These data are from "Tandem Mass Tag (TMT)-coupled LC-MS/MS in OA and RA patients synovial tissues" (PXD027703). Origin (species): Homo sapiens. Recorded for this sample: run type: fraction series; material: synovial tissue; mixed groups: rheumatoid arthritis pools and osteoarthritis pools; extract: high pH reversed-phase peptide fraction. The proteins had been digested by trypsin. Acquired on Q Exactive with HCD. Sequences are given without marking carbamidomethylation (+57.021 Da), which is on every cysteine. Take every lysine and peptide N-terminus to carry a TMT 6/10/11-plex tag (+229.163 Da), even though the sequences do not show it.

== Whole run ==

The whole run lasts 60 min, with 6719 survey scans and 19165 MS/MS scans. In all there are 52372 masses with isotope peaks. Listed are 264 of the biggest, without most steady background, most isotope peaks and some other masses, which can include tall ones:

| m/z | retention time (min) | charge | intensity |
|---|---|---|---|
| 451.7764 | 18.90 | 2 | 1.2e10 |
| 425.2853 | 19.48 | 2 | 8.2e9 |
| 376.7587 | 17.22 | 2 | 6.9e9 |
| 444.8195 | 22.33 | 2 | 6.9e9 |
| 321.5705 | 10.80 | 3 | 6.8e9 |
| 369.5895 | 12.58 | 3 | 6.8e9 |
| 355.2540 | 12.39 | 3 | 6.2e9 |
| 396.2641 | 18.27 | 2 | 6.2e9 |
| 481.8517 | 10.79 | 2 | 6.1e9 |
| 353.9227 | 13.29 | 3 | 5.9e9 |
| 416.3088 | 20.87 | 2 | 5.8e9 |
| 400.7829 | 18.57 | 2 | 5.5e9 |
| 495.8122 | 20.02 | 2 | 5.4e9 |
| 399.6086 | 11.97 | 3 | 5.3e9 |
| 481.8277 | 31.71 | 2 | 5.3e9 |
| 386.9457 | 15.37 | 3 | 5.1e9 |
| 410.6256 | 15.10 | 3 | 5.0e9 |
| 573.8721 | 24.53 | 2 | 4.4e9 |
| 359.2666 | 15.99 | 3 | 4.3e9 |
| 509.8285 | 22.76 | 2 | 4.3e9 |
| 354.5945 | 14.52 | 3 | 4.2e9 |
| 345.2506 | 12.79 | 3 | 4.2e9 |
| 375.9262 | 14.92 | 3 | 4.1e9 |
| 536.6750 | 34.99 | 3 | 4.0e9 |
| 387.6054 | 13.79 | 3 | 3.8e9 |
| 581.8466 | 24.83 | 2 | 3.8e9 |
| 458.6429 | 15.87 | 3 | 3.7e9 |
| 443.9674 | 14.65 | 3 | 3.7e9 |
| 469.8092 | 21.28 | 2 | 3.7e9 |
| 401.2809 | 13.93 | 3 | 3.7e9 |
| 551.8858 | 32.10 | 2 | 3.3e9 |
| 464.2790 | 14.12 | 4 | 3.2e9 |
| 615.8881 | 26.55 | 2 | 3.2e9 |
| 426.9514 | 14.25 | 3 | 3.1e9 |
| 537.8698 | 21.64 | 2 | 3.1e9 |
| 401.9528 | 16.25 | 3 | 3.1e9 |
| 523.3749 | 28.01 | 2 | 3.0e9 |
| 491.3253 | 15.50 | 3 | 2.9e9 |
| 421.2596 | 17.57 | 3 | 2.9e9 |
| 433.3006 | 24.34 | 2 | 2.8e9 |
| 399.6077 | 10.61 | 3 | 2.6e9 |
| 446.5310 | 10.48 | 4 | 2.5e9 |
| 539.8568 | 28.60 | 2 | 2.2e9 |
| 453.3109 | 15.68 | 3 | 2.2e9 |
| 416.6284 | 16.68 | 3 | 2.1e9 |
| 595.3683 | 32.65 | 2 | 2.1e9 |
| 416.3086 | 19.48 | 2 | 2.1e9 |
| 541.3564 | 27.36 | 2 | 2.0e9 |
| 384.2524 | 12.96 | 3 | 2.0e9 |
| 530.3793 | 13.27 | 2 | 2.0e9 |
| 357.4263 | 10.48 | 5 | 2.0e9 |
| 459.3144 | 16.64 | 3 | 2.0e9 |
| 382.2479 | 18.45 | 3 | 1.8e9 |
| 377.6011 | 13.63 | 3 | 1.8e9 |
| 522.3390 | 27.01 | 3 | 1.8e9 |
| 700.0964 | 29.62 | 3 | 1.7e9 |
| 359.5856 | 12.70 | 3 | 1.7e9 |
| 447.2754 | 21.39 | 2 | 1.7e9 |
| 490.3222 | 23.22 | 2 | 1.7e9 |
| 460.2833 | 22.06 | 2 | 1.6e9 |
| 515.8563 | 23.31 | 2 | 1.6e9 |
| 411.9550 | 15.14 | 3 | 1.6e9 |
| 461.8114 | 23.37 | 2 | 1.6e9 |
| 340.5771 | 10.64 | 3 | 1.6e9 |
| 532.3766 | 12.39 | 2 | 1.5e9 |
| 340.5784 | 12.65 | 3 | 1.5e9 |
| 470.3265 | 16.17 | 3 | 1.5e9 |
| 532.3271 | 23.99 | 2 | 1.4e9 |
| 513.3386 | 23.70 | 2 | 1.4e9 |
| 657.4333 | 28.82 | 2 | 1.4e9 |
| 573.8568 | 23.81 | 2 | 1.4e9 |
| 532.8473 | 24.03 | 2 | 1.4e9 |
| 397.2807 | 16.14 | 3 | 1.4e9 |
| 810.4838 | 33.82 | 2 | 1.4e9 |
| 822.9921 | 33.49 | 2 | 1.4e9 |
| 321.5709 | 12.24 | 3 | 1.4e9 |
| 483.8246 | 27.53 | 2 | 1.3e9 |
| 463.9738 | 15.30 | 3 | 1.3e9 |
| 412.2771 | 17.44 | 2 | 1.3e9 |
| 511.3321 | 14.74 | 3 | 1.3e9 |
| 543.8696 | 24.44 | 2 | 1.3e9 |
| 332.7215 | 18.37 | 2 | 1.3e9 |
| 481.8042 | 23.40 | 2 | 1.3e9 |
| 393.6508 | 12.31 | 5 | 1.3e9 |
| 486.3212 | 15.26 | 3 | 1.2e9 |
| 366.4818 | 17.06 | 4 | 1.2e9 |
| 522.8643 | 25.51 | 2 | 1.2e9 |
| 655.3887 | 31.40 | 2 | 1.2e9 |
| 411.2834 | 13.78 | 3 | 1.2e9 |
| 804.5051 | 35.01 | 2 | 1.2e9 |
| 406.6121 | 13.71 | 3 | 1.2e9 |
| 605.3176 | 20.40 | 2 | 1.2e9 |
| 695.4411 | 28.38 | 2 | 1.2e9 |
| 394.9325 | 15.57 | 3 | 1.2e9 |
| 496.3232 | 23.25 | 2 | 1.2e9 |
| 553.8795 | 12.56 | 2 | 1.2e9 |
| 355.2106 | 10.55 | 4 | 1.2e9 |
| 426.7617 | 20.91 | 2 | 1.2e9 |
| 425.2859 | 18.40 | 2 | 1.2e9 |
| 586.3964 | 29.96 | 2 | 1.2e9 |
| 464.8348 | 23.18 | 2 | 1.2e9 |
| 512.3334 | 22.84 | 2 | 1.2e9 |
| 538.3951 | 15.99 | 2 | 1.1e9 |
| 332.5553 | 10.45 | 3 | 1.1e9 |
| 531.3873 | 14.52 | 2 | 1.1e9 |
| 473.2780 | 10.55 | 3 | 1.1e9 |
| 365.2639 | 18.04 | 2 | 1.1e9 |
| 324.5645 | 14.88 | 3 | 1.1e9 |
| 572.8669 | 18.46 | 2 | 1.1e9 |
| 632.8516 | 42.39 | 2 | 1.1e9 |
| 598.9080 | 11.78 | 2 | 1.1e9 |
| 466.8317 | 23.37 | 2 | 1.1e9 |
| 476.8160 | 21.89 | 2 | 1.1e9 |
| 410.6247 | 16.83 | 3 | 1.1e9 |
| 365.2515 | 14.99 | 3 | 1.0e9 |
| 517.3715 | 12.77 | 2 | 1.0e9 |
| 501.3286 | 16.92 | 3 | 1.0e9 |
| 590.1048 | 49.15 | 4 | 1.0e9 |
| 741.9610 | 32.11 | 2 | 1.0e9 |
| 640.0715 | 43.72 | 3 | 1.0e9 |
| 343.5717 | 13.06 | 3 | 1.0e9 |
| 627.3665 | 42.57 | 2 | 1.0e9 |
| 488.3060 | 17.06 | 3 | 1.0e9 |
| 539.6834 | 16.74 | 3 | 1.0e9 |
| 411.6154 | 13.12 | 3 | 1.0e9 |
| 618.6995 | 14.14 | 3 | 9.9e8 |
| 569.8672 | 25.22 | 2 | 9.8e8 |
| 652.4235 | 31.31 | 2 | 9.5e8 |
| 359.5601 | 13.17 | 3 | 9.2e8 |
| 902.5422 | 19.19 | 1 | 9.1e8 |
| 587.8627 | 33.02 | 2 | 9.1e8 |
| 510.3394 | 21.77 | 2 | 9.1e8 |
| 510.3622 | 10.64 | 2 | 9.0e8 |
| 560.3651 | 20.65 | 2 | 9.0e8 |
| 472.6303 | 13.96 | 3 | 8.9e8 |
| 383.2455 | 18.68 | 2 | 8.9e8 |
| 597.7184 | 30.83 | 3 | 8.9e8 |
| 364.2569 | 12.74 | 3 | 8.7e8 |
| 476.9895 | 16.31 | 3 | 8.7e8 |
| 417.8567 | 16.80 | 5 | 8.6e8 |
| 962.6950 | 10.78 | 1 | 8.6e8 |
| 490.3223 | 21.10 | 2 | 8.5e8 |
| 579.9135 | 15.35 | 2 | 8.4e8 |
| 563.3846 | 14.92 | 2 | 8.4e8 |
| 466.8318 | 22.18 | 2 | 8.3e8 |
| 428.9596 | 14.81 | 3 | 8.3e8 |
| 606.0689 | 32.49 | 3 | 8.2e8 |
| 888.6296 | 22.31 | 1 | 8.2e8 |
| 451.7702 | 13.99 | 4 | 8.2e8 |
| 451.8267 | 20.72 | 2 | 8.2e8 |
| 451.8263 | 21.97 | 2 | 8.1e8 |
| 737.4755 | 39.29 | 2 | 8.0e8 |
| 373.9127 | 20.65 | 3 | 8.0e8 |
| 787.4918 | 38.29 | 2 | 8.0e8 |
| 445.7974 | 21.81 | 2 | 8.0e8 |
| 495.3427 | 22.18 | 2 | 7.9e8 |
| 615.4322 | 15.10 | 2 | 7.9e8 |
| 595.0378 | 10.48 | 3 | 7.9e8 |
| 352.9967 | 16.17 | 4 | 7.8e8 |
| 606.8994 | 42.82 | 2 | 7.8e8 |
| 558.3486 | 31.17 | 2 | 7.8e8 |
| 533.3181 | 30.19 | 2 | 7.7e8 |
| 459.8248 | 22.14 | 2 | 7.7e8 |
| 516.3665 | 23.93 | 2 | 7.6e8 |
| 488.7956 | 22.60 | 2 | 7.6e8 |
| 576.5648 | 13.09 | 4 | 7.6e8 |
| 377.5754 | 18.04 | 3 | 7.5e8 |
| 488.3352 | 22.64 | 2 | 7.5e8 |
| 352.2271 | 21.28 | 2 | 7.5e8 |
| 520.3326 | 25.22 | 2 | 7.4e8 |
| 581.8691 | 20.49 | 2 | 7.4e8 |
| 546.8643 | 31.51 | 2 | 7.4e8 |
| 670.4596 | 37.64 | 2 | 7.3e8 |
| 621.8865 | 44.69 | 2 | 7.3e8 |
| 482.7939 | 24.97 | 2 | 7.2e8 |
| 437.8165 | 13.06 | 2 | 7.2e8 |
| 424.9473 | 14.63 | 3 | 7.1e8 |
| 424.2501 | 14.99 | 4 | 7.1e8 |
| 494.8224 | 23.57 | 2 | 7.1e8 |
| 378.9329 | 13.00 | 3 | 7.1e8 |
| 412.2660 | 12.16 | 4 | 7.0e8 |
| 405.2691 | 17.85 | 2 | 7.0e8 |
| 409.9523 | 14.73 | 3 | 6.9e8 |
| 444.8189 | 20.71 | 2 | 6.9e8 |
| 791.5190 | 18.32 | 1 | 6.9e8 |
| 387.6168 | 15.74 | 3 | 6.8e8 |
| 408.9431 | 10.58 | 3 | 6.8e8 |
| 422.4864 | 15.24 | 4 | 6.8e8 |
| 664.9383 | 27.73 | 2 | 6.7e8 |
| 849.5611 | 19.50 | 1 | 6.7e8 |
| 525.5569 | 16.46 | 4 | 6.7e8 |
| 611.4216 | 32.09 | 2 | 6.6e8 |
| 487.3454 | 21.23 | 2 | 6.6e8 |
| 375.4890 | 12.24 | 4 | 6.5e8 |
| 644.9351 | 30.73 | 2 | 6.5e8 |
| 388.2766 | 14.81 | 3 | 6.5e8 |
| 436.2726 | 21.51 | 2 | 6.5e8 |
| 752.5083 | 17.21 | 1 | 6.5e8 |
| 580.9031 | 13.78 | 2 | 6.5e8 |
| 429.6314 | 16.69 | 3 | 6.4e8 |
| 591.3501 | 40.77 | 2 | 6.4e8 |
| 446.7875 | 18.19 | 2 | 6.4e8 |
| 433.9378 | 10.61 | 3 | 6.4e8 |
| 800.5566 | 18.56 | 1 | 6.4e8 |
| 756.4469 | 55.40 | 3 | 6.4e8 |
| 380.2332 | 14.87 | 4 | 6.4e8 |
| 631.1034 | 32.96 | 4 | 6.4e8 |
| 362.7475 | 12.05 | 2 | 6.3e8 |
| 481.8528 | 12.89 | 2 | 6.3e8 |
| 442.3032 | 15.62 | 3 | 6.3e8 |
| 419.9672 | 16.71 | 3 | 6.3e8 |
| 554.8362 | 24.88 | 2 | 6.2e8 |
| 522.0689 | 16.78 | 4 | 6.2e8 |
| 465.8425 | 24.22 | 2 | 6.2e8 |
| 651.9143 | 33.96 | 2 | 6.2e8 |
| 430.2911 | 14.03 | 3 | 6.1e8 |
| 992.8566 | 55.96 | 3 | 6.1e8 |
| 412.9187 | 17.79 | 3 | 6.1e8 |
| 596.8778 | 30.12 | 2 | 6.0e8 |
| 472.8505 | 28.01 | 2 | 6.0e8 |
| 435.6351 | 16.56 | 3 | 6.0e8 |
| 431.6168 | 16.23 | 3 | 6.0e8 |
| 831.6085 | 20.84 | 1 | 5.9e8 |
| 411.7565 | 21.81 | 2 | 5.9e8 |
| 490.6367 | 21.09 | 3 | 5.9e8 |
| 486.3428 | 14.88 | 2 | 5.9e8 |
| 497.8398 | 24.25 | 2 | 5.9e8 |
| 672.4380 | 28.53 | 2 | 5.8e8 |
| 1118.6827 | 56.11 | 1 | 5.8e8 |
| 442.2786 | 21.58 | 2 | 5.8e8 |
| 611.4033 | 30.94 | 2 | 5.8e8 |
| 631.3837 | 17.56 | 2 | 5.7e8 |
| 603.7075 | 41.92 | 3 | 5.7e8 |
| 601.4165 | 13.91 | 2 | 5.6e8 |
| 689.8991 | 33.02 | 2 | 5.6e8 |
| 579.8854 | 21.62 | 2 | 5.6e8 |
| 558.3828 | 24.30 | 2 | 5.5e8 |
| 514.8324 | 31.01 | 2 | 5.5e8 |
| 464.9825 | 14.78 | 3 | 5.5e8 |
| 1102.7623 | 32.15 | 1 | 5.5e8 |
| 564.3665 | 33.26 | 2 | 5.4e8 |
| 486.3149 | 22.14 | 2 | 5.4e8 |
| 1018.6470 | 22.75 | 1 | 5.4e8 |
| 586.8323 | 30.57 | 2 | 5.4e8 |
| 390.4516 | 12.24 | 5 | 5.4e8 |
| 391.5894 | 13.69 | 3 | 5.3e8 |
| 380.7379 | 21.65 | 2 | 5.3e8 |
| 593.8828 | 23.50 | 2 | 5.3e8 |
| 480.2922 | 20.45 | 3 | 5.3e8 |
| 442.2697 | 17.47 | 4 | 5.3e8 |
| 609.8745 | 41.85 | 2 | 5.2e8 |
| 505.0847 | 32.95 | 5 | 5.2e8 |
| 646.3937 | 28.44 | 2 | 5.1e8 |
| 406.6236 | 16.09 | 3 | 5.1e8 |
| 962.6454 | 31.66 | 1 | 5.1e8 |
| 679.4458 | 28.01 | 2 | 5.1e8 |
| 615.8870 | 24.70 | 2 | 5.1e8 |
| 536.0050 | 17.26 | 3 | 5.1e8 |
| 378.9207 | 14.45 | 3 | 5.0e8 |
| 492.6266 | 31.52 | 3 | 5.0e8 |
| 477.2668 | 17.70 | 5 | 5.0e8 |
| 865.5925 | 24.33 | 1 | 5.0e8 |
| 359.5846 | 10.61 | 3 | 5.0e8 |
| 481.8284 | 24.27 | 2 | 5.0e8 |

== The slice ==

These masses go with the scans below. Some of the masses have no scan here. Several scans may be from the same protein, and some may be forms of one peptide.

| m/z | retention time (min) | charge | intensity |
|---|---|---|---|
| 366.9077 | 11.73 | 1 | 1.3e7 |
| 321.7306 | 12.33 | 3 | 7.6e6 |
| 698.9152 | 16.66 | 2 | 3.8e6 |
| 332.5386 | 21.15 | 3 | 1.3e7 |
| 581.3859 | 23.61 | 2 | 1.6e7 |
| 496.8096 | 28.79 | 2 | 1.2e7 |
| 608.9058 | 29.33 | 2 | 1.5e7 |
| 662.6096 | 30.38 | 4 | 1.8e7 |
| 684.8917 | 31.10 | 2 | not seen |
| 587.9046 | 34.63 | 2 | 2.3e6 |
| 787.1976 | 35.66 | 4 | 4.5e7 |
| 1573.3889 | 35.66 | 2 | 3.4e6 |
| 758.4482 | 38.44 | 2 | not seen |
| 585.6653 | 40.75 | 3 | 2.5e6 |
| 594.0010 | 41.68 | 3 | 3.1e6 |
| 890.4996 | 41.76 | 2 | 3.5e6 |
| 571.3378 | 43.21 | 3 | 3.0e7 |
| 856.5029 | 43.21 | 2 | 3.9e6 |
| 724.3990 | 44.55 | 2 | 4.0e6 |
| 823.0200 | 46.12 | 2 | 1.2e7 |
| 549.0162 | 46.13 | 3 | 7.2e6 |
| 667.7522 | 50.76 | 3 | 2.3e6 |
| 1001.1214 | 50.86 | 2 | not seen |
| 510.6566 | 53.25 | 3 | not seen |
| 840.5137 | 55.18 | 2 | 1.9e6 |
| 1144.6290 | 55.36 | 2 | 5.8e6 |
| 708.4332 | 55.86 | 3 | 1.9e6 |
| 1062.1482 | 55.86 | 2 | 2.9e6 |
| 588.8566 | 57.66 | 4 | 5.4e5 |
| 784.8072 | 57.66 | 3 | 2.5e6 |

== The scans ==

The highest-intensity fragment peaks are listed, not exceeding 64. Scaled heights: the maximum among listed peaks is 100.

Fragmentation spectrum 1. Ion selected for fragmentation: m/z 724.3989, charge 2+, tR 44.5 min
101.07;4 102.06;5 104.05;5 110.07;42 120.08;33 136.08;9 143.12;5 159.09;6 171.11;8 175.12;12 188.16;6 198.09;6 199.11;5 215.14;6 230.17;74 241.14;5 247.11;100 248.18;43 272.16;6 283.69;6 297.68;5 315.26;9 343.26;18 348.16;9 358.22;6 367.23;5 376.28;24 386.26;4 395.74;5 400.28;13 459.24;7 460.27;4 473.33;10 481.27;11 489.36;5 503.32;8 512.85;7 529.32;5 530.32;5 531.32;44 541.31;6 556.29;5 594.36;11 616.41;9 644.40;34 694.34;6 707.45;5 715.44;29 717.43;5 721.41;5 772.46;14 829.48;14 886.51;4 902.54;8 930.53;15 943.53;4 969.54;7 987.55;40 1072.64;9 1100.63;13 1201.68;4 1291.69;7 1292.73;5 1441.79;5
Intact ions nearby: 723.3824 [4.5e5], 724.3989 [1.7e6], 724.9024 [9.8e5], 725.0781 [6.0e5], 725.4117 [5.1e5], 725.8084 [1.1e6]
Matched peaks:
y2 247.11
y3 348.16
b1 343.26
b2 400.28
b3 531.32
b4 644.40
b5 715.44
b6 772.46
b7 829.48
b8 930.53
b9 987.55
b10 1100.63
b11 1201.68
b9-H2O 969.54
a1 315.26
a3 503.32
a4 616.41
a8 902.54
a10 1072.64
GI-CO internal 143.12
GI internal 171.11
TP internal 199.11
IT internal 215.14
TGI internal 272.16
M immonium 104.05
intact tag 230.17
Peptide: LGMIAGGTGITPM (99%)

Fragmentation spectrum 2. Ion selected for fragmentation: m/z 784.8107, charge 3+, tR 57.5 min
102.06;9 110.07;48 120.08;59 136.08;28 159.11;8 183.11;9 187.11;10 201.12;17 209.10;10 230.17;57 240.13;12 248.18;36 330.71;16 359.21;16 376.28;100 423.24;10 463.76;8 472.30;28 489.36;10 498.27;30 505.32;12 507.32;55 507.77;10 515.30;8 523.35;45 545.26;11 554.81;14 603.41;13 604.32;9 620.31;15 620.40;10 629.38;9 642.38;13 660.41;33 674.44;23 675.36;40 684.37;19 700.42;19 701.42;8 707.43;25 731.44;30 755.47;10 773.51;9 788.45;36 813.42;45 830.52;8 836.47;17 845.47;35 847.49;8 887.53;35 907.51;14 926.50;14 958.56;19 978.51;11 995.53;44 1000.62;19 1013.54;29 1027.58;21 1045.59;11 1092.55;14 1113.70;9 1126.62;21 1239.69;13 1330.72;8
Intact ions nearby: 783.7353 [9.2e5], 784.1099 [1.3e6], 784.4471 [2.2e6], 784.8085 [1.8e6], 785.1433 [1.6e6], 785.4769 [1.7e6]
Matched peaks:
y1 376.28
y2 523.35
y3 660.41
y3^2+ 330.71
y4 731.44
y5 830.52
y6 887.53
y7 1000.62
y8 1113.70
b1 359.21
b2 472.30
b4 684.37
b5 813.42
b6 926.50
b7 1013.54
b8 1126.62
b7-H2O 995.53
IS-H2O internal 183.11
IS internal 201.12
AH internal 209.10
E immonium 102.06
H immonium 110.07
F immonium 120.08
intact tag 230.17
Peptide: EIPDEISILLLGVAHFK (90%)

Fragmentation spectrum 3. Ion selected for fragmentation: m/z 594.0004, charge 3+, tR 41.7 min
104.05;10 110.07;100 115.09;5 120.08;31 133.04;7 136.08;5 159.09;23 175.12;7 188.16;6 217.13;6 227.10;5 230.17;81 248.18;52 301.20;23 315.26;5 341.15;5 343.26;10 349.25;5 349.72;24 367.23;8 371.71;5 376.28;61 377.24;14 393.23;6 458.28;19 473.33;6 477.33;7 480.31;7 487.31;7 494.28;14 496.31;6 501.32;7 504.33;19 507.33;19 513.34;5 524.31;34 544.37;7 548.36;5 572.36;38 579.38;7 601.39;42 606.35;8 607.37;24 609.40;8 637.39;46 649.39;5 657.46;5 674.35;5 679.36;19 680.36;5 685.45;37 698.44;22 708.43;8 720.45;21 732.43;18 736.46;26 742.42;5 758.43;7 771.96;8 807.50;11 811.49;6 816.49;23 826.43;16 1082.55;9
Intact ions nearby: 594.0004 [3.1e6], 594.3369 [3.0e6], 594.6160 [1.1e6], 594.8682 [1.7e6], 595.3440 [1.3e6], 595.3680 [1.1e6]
Matched peaks:
y1 376.28
y2 504.33
y3 601.39
y3^2+ 301.20
y4 698.44
y4^2+ 349.72
b1 377.24
b2 524.31
b3 637.39
b4 736.46
b5 807.50
b7 1082.55
y2-NH3 487.31
a1 349.25
a2 496.31
a3 609.40
F immonium 120.08
C(cam) immonium 133.04
intact tag 230.17
Peptide: FFIVACDPPQK (99%)

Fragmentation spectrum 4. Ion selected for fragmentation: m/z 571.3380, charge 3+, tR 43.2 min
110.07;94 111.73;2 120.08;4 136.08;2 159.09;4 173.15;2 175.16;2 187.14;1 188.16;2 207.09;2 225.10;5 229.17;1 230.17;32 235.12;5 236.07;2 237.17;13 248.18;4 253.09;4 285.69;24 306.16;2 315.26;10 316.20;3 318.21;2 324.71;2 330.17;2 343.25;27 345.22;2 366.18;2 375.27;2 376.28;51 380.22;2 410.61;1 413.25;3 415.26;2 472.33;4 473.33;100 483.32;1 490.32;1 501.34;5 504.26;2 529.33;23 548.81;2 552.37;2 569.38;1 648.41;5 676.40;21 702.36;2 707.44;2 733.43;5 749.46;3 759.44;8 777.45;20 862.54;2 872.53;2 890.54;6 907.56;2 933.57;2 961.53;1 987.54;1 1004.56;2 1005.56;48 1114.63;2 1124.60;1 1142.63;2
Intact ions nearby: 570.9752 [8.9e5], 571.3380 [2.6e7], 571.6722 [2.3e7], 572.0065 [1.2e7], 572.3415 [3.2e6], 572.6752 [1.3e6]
Matched peaks:
y1 376.28
y2 473.33
y2^2+ 237.17
y3^2+ 285.69
y4 707.44
b1 343.25
b2 529.33
b3 676.40
b4 777.45
b5 890.54
b6 1005.56
b7 1142.63
y3-H2O 552.37
b4-H2O 759.44
b5-H2O 872.53
b7-H2O 1124.60
a1 315.26
a2 501.34
a3 648.41
a4 749.46
a5 862.54
a7 1114.63
DH-CO internal 225.10
HP internal 235.12
DH internal 253.09
TLD internal 330.17
LDH internal 366.18
H immonium 110.07
F immonium 120.08
W immonium 159.09
intact tag 230.17
Peptide: LWFTLDHPPK (99%)

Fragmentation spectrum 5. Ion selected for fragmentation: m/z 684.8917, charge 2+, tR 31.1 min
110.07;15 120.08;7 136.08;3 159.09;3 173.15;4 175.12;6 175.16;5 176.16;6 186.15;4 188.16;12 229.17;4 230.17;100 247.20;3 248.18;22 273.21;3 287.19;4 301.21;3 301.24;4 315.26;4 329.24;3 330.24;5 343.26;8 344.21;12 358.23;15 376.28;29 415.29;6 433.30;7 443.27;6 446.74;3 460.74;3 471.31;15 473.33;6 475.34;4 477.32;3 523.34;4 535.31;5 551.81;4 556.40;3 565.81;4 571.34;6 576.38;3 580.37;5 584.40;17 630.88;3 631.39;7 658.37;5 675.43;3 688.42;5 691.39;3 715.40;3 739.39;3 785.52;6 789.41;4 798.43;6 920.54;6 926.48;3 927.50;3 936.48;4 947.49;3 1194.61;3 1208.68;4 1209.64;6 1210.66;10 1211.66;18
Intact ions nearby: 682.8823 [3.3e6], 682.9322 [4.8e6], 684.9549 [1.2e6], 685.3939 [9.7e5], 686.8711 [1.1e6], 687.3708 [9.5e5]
Matched peaks:
y1 376.28
y2 433.30
y3 580.37
y5 798.43
y6 926.48
b1 344.21
b2 443.27
b3 571.34
b4 658.37
b5 789.41
b6 936.48
a2 415.29
F immonium 120.08
intact tag 230.17
Peptide: NVQSMFGK (99%)

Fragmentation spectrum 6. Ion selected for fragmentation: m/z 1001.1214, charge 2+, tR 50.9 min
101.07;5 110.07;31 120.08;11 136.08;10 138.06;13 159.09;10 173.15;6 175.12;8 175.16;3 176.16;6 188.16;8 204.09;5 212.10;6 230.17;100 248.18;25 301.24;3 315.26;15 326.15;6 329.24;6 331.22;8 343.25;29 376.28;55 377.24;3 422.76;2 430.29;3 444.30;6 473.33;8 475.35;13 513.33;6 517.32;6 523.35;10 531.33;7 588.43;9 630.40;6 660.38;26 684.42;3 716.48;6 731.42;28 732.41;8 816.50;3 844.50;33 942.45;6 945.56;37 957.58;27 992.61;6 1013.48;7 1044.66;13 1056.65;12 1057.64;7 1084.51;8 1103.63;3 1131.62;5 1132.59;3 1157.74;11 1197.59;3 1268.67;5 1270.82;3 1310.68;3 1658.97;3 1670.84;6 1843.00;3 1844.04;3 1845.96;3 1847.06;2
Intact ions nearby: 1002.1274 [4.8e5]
Matched peaks:
y1 376.28
y2 475.35
y3 588.43
y4 716.48
y7 1044.66
y8 1157.74
y9 1270.82
y13 1658.97
b1 343.25
b2 444.30
b3 531.33
b4 660.38
b5 731.42
b6 844.50
b7 957.58
b8 1056.65
b3-H2O 513.33
a1 315.26
precursor-NH3^2+ 992.61
Q immonium 101.07
intact tag 230.17
Peptide: ITSEALLVTQQLVK (99%)

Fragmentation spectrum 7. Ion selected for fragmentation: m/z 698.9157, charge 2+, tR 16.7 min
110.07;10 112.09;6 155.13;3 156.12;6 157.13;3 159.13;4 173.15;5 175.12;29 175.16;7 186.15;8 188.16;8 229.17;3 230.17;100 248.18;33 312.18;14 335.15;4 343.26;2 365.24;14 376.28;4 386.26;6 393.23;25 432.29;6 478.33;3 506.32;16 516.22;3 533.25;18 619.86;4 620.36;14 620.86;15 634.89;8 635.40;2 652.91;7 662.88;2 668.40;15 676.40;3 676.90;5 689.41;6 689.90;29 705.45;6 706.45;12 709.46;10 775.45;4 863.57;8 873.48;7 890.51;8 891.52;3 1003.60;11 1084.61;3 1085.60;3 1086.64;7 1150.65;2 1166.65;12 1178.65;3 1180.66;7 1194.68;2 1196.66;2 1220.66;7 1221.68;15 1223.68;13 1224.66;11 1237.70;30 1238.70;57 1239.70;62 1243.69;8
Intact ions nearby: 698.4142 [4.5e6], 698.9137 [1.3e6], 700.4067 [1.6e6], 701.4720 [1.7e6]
Matched peaks:
y1 175.12
y2 335.15
y4 533.25
y5 890.51
y6 1003.60
b1 393.23
b2 506.32
b3 863.57
y4-NH3 516.22
y5-NH3 873.48
a1 365.24
a2 478.33
precursor-H2O^2+ 689.41
precursor-NH3^2+ 689.90
R-NH3 immonium 112.09
intact tag 230.17
Peptide: YIKPTCR selected as M+1 (95%)

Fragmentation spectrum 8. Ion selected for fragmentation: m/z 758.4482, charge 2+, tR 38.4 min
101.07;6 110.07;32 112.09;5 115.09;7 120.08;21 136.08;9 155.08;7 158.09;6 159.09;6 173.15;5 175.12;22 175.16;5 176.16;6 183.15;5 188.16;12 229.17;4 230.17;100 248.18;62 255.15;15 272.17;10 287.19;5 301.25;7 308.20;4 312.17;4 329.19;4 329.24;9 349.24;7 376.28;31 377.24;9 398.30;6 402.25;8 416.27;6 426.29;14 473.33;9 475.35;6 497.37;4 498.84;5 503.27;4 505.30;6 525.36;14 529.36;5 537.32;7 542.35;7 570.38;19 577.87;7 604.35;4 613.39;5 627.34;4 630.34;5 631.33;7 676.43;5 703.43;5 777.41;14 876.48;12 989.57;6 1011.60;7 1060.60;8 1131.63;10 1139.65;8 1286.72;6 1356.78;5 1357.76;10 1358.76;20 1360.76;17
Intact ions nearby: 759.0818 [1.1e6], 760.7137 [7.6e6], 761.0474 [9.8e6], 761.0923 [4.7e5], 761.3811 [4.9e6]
Matched peaks:
y1 175.12
y2 272.17
y10 1011.60
y11 1139.65
b1 377.24
b2 505.30
b5 777.41
b6 876.48
b7 989.57
b8 1060.60
b9 1131.63
y1-NH3 158.09
y2-NH3 255.15
a1 349.24
Q immonium 101.07
R-NH3 immonium 112.09
F immonium 120.08
intact tag 230.17
Peptide: FQSGQVLAALPR (99%)

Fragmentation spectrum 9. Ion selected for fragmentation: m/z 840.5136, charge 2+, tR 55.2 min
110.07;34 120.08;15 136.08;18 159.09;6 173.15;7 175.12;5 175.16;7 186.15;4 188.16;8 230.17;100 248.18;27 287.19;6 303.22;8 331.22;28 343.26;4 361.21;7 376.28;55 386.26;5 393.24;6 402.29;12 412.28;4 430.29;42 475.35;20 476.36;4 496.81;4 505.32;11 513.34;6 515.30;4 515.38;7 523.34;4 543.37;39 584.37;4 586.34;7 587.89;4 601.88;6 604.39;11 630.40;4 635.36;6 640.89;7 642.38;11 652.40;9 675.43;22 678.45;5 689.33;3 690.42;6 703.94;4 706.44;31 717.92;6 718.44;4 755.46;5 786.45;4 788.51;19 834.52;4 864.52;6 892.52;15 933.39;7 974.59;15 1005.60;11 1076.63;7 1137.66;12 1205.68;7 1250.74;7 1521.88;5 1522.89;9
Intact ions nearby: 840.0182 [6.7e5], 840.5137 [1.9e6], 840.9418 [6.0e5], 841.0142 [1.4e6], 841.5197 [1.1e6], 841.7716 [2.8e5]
Matched peaks:
y1 376.28
y2 475.35
y3 604.39
y4 675.43
y5 788.51
y6 974.59
y7 1137.66
y8 1250.74
b1 331.22
b2 430.29
b3 543.37
b4 706.44
b5 892.52
b6 1005.60
b7 1076.63
b8 1205.68
b2-H2O 412.28
a1 303.22
a2 402.29
a3 515.38
a5 864.52
Y immonium 136.08
W immonium 159.09
intact tag 230.17
Peptide: TVIYWLAEVK (99%)

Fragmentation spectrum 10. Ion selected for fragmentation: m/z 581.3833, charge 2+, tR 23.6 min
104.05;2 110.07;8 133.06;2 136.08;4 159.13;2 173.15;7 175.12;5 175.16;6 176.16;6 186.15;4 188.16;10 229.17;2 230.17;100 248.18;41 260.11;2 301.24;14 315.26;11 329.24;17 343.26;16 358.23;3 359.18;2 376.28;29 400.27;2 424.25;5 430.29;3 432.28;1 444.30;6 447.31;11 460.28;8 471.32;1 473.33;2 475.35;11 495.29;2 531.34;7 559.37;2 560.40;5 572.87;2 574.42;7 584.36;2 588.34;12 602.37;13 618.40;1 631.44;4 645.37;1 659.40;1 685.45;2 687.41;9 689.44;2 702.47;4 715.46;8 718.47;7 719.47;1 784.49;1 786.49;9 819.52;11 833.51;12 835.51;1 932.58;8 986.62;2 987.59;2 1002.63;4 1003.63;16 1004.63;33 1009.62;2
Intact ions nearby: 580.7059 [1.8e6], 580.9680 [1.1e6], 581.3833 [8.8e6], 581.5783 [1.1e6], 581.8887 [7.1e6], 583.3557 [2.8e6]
Matched peaks:
y1 376.28
y2 447.31
y3 560.40
y4 631.44
y5 718.47
y6 819.52
b1 343.26
b2 444.30
b3 531.34
b4 602.37
b5 715.46
b6 786.49
y2-NH3 430.29
b4-H2O 584.36
a1 315.26
precursor-NH3^2+ 572.87
intact tag 230.17
Peptide: LTSAIAK (99%)

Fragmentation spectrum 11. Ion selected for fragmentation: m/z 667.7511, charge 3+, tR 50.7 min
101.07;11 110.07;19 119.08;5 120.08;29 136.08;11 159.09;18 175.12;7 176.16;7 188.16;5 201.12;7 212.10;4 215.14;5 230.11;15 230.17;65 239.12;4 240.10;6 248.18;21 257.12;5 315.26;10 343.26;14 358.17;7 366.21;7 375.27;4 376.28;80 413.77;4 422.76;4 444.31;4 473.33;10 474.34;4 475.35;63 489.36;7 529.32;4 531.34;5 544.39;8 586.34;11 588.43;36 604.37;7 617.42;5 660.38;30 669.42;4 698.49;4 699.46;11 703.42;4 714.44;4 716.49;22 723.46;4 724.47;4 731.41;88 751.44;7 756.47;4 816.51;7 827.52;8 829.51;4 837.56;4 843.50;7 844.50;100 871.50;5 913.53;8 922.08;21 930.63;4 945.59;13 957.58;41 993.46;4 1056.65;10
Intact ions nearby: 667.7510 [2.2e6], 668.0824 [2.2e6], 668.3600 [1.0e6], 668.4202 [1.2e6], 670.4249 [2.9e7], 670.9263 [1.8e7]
Same neutral mass as scan 6, at another charge and at about the same time. Shared peaks include that scan's b5, b6, b7, b8, y1, y2, y3 and y4.
Matched peaks:
y1 376.28
y2 475.35
y3 588.43
y4 716.49
y6 945.59
b1 343.26
b2 444.31
b3 531.34
b4 660.38
b5 731.41
b6 844.50
b7 957.58
b8 1056.65
y4-NH3 699.46
y5-NH3 827.52
a1 315.26
a5 703.42
a6 816.51
VT internal 201.12
TQ-H2O internal 212.10
TQ internal 230.11
QQ internal 257.12
TQQ internal 358.17
Q immonium 101.07
intact tag 230.17
Peptide: ITSEALLVTQQLVK (99%)

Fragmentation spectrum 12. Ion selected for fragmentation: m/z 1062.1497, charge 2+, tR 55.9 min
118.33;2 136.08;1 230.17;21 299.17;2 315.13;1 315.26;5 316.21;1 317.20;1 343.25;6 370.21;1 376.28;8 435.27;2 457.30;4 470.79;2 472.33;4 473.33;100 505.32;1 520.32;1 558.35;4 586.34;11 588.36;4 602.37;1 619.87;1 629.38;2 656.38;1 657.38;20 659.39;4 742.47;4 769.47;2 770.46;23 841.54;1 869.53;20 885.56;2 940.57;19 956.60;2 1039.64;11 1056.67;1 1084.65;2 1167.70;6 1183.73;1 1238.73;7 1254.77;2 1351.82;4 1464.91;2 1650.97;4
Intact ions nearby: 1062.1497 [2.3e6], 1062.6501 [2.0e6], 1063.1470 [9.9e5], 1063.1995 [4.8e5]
Matched peaks:
y1 376.28
y2 473.33
y3 588.36
y4 659.39
y6 885.56
y7 956.60
y8 1084.65
y9 1183.73
y10 1254.77
b1 343.25
b2 457.30
b3 586.34
b4 657.38
b5 770.46
b6 869.53
b7 940.57
b8 1039.64
b9 1167.70
b10 1238.73
b11 1351.82
b12 1464.91
b14 1650.97
a1 315.26
a3 558.35
a4 629.38
a5 742.47
a6 841.54
AVQ internal 299.17
NEA internal 315.13
AVQA internal 370.21
intact tag 230.17
Peptide: INEAIVAVQAIIADPK (99%)

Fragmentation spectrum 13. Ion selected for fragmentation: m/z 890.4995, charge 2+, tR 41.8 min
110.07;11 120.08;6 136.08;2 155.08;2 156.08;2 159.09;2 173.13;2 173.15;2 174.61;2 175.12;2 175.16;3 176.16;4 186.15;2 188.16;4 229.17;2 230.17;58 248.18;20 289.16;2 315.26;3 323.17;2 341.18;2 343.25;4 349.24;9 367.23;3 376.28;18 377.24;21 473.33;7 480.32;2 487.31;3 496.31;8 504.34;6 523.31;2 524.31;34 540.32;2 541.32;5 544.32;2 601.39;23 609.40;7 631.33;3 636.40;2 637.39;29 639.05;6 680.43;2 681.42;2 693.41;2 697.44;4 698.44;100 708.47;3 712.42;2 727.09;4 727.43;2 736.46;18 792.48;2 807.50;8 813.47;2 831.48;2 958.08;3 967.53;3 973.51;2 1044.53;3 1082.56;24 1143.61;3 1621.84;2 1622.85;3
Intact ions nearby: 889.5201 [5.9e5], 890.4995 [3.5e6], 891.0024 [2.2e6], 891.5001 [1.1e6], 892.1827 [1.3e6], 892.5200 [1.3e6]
The same neutral mass as scan 3, at another charge and at about the same time. Recurring here: that scan's b3, b4, b5, b7, y1, y2, y3 and y4.
Matched peaks:
y1 376.28
y2 504.34
y3 601.39
y4 698.44
y5 813.47
y7 1044.53
y8 1143.61
b1 377.24
b2 524.31
b3 637.39
b4 736.46
b5 807.50
b6 967.53
b7 1082.56
y2-NH3 487.31
y4-H2O 680.43
y4-NH3 681.42
a1 349.24
a2 496.31
a3 609.40
a4 708.47
PPQ internal 323.17
F immonium 120.08
intact tag 230.17
Peptide: FFIVACDPPQK (99%)

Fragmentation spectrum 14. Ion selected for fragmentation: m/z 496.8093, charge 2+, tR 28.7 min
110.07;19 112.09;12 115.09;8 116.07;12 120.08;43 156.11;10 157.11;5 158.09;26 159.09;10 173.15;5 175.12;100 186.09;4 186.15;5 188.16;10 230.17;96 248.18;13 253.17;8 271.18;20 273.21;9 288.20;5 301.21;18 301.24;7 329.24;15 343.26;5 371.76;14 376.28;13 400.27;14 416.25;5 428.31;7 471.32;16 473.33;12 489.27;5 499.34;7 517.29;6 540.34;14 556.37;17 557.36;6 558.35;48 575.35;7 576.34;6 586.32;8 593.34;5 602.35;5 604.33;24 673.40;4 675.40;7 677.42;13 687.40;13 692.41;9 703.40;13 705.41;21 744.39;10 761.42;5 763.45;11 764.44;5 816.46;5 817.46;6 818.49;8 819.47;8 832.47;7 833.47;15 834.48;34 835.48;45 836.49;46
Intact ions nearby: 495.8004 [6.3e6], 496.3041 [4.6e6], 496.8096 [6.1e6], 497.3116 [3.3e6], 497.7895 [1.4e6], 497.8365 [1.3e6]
Matched peaks:
y1 175.12
y2 288.20
y5 593.34
y6 692.41
b1 301.21
b2 400.27
b3 471.32
b4 558.35
b5 705.41
b6 818.49
y1-H2O 157.11
y1-NH3 158.09
y2-NH3 271.18
b4-H2O 540.34
b5-H2O 687.40
a1 273.21
a5 677.42
R-NH3 immonium 112.09
F immonium 120.08
intact tag 230.17
Peptide: AVASFLR (95%)

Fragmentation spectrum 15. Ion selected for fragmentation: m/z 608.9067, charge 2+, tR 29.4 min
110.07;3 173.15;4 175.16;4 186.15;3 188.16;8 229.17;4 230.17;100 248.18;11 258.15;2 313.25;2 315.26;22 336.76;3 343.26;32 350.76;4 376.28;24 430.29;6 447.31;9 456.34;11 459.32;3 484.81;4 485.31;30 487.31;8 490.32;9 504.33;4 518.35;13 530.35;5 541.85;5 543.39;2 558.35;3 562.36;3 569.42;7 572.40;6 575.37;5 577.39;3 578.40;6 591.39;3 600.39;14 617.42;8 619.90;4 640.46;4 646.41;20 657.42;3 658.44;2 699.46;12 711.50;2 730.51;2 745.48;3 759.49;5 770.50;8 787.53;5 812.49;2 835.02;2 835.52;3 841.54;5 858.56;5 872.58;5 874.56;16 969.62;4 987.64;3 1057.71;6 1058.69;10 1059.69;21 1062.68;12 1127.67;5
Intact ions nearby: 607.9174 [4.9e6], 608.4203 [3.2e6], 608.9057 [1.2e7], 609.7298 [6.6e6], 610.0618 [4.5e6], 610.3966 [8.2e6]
Matched peaks:
y1 376.28
y2 447.31
y3 518.35
y4 617.42
y5 730.51
y6 787.53
y7 874.56
b1 343.26
b2 430.29
b3 487.31
b4 600.39
b5 699.46
b6 770.50
b7 841.54
a1 315.26
a3 459.32
a4 572.40
SGL internal 258.15
intact tag 230.17
Peptide: ISGLVAAK (99%)

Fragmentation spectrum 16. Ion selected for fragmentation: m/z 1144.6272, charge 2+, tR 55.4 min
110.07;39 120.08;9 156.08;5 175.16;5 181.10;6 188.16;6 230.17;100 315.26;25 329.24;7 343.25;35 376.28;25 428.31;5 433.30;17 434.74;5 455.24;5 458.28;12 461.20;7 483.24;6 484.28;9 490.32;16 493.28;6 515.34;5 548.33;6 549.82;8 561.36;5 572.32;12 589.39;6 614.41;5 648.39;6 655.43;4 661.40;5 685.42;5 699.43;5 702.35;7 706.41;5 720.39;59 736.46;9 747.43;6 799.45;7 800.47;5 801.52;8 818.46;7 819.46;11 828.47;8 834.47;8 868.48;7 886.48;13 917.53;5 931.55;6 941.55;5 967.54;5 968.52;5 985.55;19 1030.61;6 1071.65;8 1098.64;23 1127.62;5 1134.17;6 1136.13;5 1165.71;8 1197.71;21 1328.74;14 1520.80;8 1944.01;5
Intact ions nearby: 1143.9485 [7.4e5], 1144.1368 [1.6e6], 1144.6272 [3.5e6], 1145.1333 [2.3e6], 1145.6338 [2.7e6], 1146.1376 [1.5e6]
Matched peaks:
y1 376.28
y4 706.41
y5 834.47
b1 343.25
b2 458.28
b4 699.43
b5 828.47
b6 941.55
a1 315.26
intact tag 230.17
Peptide: LDLQEINNWVQAQMK (99%)

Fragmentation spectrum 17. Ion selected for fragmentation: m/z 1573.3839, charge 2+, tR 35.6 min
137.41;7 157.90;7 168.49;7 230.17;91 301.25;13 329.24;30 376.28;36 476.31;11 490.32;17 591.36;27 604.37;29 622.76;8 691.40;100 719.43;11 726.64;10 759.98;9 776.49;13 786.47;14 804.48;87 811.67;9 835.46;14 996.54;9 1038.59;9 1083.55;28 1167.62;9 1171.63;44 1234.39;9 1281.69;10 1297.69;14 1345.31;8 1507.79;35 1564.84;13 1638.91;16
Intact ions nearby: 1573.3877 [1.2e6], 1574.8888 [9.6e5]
Matched peaks:
y1 376.28
y2 490.32
y3 591.36
y4 719.43
y6 996.54
y7 1083.55
y9 1297.69
y16^2+ 1171.63
b1 329.24
b2 476.31
b3 604.37
b4 691.40
b5 804.48
b7 1038.59
b8 1167.62
b9 1281.69
b10 1638.91
b5-H2O 786.47
a1 301.25
a5 776.49
precursor-NH3^2+ 1564.84
PHENK internal 835.46
intact tag 230.17
Peptide: VFQSLPHENKPLTLSNYQTNK (99%)

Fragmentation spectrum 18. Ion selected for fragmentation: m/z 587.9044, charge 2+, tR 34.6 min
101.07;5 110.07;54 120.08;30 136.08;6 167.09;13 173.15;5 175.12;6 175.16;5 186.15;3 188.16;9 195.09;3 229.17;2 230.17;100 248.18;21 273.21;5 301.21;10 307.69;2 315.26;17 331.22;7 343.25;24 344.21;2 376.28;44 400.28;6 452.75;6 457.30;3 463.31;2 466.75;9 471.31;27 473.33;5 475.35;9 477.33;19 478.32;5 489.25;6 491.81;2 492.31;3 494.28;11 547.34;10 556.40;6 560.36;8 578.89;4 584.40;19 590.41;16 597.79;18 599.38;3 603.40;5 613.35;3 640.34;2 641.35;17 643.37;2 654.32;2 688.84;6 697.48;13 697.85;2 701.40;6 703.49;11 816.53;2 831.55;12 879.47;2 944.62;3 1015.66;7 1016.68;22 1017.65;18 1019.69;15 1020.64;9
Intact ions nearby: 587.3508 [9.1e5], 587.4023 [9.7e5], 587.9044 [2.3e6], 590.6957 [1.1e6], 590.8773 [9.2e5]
Matched peaks:
y1 376.28
y2 477.33
y3 590.41
y4 703.49
b2 400.28
b3 471.31
b4 584.40
b5 697.48
a4 556.40
precursor-NH3^2+ 578.89
intact tag 230.17
Peptide: GIALITK selected as M+1 (55%) / IGALITK selected as M+1 (40%)
The order of two neighbouring residues is in doubt.

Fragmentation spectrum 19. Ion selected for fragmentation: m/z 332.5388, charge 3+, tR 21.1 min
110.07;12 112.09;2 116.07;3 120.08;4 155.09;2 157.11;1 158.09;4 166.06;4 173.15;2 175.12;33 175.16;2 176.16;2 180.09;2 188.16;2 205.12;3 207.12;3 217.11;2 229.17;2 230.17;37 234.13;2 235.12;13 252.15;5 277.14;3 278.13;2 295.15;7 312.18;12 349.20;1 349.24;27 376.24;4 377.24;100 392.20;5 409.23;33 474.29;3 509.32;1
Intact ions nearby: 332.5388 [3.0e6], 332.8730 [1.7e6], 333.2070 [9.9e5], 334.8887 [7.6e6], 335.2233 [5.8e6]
Matched peaks:
y1 175.12
y2 312.18
y3 409.23
y3^2+ 205.12
y1-H2O 157.11
y1-NH3 158.09
y2-NH3 295.15
y3-NH3 392.20
H immonium 110.07
R-NH3 immonium 112.09
intact tag 230.17
Peptide: LVSGPHR selected as M+1 (95%)

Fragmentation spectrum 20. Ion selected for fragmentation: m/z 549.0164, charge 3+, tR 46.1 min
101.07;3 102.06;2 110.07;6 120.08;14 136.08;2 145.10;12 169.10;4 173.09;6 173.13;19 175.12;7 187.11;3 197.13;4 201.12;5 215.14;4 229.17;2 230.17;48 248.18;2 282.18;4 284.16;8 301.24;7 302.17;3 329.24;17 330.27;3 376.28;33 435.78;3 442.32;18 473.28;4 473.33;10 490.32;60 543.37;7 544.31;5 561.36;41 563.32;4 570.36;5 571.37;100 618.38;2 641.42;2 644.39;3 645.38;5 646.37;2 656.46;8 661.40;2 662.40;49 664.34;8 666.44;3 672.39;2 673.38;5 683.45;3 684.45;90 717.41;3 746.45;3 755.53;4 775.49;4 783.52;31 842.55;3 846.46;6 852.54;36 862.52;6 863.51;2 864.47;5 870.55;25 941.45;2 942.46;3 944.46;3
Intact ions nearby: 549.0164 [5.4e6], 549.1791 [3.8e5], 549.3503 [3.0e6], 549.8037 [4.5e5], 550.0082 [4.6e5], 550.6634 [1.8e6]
Matched peaks:
y1 376.28
y2 490.32
y3 561.36
y4 662.40
y5 775.49
y6 862.52
b1 329.24
b2 442.32
b3 571.37
b4 684.45
b5 783.52
b6 870.55
y4-H2O 644.39
y4-NH3 645.38
b4-H2O 666.44
b6-H2O 852.54
a1 301.24
a3 543.37
a4 656.46
a5 755.53
a6 842.55
TA-CO internal 145.10
VS-H2O internal 169.10
TA internal 173.09
SI-CO internal 173.13
VS internal 187.11
IT-H2O internal 197.13
SI internal 201.12
IT internal 215.14
SIT-H2O internal 284.16
SIT internal 302.17
E immonium 102.06
intact tag 230.17
Peptide: VLELVSITANK (99%)

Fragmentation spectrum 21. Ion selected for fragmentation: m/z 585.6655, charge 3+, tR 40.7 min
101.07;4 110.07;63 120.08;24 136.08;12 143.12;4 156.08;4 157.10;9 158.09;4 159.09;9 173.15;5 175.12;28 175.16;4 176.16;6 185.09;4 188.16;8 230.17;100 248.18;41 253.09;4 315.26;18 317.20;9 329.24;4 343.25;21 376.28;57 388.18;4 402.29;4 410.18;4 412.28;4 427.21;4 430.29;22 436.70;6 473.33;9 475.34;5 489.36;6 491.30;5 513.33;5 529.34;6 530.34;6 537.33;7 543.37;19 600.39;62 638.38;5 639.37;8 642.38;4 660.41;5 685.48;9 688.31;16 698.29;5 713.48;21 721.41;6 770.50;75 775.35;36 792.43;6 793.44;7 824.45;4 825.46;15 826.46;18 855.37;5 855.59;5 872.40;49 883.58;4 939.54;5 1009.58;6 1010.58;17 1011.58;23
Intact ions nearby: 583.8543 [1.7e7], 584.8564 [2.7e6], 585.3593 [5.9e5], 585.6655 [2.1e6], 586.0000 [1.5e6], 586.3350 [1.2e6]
Matched peaks:
y1 175.12
y3 427.21
y6 688.31
y7 775.35
y7^2+ 388.18
y8 872.40
y8^2+ 436.70
b1 317.20
b2 430.29
b3 543.37
b4 600.39
b5 713.48
b6 770.50
b7 883.58
y1-NH3 158.09
y3-NH3 410.18
y8-NH3 855.37
b2-H2O 412.28
a2 402.29
a5 685.48
a7 855.59
PS-CO internal 157.10
PS internal 185.09
HD internal 253.09
H immonium 110.07
F immonium 120.08
intact tag 230.17
Peptide: SLLGLGLPSGGFHDR (99%)

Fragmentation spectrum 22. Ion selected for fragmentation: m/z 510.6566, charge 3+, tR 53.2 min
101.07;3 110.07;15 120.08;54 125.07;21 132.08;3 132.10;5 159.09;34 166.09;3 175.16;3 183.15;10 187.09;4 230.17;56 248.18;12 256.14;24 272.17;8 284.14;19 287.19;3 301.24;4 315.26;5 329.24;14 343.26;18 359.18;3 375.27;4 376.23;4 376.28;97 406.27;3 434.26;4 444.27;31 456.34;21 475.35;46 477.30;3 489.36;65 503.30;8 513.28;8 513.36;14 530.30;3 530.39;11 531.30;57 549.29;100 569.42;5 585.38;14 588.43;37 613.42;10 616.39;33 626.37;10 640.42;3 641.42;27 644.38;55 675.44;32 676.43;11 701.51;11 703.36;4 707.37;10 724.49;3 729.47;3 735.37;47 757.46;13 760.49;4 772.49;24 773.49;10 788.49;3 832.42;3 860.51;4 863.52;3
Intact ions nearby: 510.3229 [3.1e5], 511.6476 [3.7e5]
Matched peaks:
y1 376.28
y2 489.36
y3 675.44
y4 772.49
b1 329.24
b2 444.27
b3 531.30
b4 644.38
b3-H2O 513.28
b4-H2O 626.37
a1 301.24
a3 503.30
a4 616.39
W immonium 159.09
intact tag 230.17
Peptide: VDSLIPWIK selected as M+1 (99%)

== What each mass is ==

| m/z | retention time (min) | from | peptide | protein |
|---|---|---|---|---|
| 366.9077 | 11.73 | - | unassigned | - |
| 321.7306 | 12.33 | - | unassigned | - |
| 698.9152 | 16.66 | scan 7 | YIKPTCR selected as M+1 | CPB2 |
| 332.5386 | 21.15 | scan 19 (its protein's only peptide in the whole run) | LVSGPHR selected as M+1 | SSC5D (rests on one peptide) |
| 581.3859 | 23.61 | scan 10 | LTSAIAK | CAND1 |
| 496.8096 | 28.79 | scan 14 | AVASFLR | CPB2 |
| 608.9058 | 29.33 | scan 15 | ISGLVAAK | SHMT2 |
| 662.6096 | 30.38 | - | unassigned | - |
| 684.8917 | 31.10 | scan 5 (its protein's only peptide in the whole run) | NVQSMFGK | INTS14 (rests on one peptide) |
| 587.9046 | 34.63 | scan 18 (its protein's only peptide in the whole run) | GIALITK selected as M+1 (uncertain) | PKDREJ, if the peptide is right (rests on one peptide) |
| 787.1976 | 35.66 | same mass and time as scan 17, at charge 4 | VFQSLPHENKPLTLSNYQTNK | CSTB |
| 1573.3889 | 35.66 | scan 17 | VFQSLPHENKPLTLSNYQTNK | CSTB |
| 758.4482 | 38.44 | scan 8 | FQSGQVLAALPR | CPB2 |
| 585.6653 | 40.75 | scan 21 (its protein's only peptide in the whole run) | SLLGLGLPSGGFHDR | ARAP1 (rests on one peptide) |
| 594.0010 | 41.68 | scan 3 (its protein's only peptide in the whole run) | FFIVACDPPQK | RNASE6 (rests on one peptide) |
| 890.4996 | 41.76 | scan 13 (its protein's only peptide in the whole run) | FFIVACDPPQK | RNASE6 (rests on one peptide) |
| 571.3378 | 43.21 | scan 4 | LWFTLDHPPK | CYB5R1 |
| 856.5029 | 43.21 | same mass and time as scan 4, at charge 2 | LWFTLDHPPK | CYB5R1 |
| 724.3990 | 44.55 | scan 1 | LGMIAGGTGITPM | CYB5R1 (or a close relative) |
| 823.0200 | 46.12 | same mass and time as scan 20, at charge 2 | VLELVSITANK | SHMT2 |
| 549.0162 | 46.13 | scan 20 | VLELVSITANK | SHMT2 |
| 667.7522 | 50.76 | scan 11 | ITSEALLVTQQLVK | CAND1 |
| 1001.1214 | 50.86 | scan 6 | ITSEALLVTQQLVK | CAND1 |
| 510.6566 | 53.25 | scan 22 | VDSLIPWIK selected as M+1 | MACF1 |
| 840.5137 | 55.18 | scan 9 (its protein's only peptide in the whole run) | TVIYWLAEVK | NUDT2 (rests on one peptide) |
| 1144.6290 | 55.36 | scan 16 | LDLQEINNWVQAQMK | SERPINF1 |
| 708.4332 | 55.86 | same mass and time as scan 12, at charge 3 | INEAIVAVQAIIADPK | RTRAF |
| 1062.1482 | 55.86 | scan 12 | INEAIVAVQAIIADPK | RTRAF |
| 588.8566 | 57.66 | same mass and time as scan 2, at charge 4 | EIPDEISILLLGVAHFK | SERPINF1 |
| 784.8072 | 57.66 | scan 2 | EIPDEISILLLGVAHFK | SERPINF1 |

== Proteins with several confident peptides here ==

- Scans 1 and 4: 2 peptides of NADH-cytochrome b5 reductase 1 (CYB5R1, Q9UHQ9). These scans cover residues 179-191 and 239-248 of its 305 residues. 1 of the peptides could also come from a close relative.
- Scans 2 and 16: 2 peptides of Pigment epithelium-derived factor (SERPINF1, P36955). These scans cover residues 175-189 and 198-214 of its 418 residues.
- Scans 6, 10 and 11: 2 peptides of Cullin-associated NEDD8-dissociated protein 1 (CAND1, Q86VP6). These scans cover residues 138-144 and 535-548 of its 1230 residues.
- Scans 7, 8 and 14: 3 peptides of Carboxypeptidase B2 (CPB2, Q96IY4). These scans cover residues 23-34, 291-297 and 400-406 of its 423 residues.
- Scans 15 and 20: 2 peptides of Serine hydroxymethyltransferase, mitochondrial (SHMT2, P34897). These scans cover residues 255-262 and 399-409 of its 504 residues.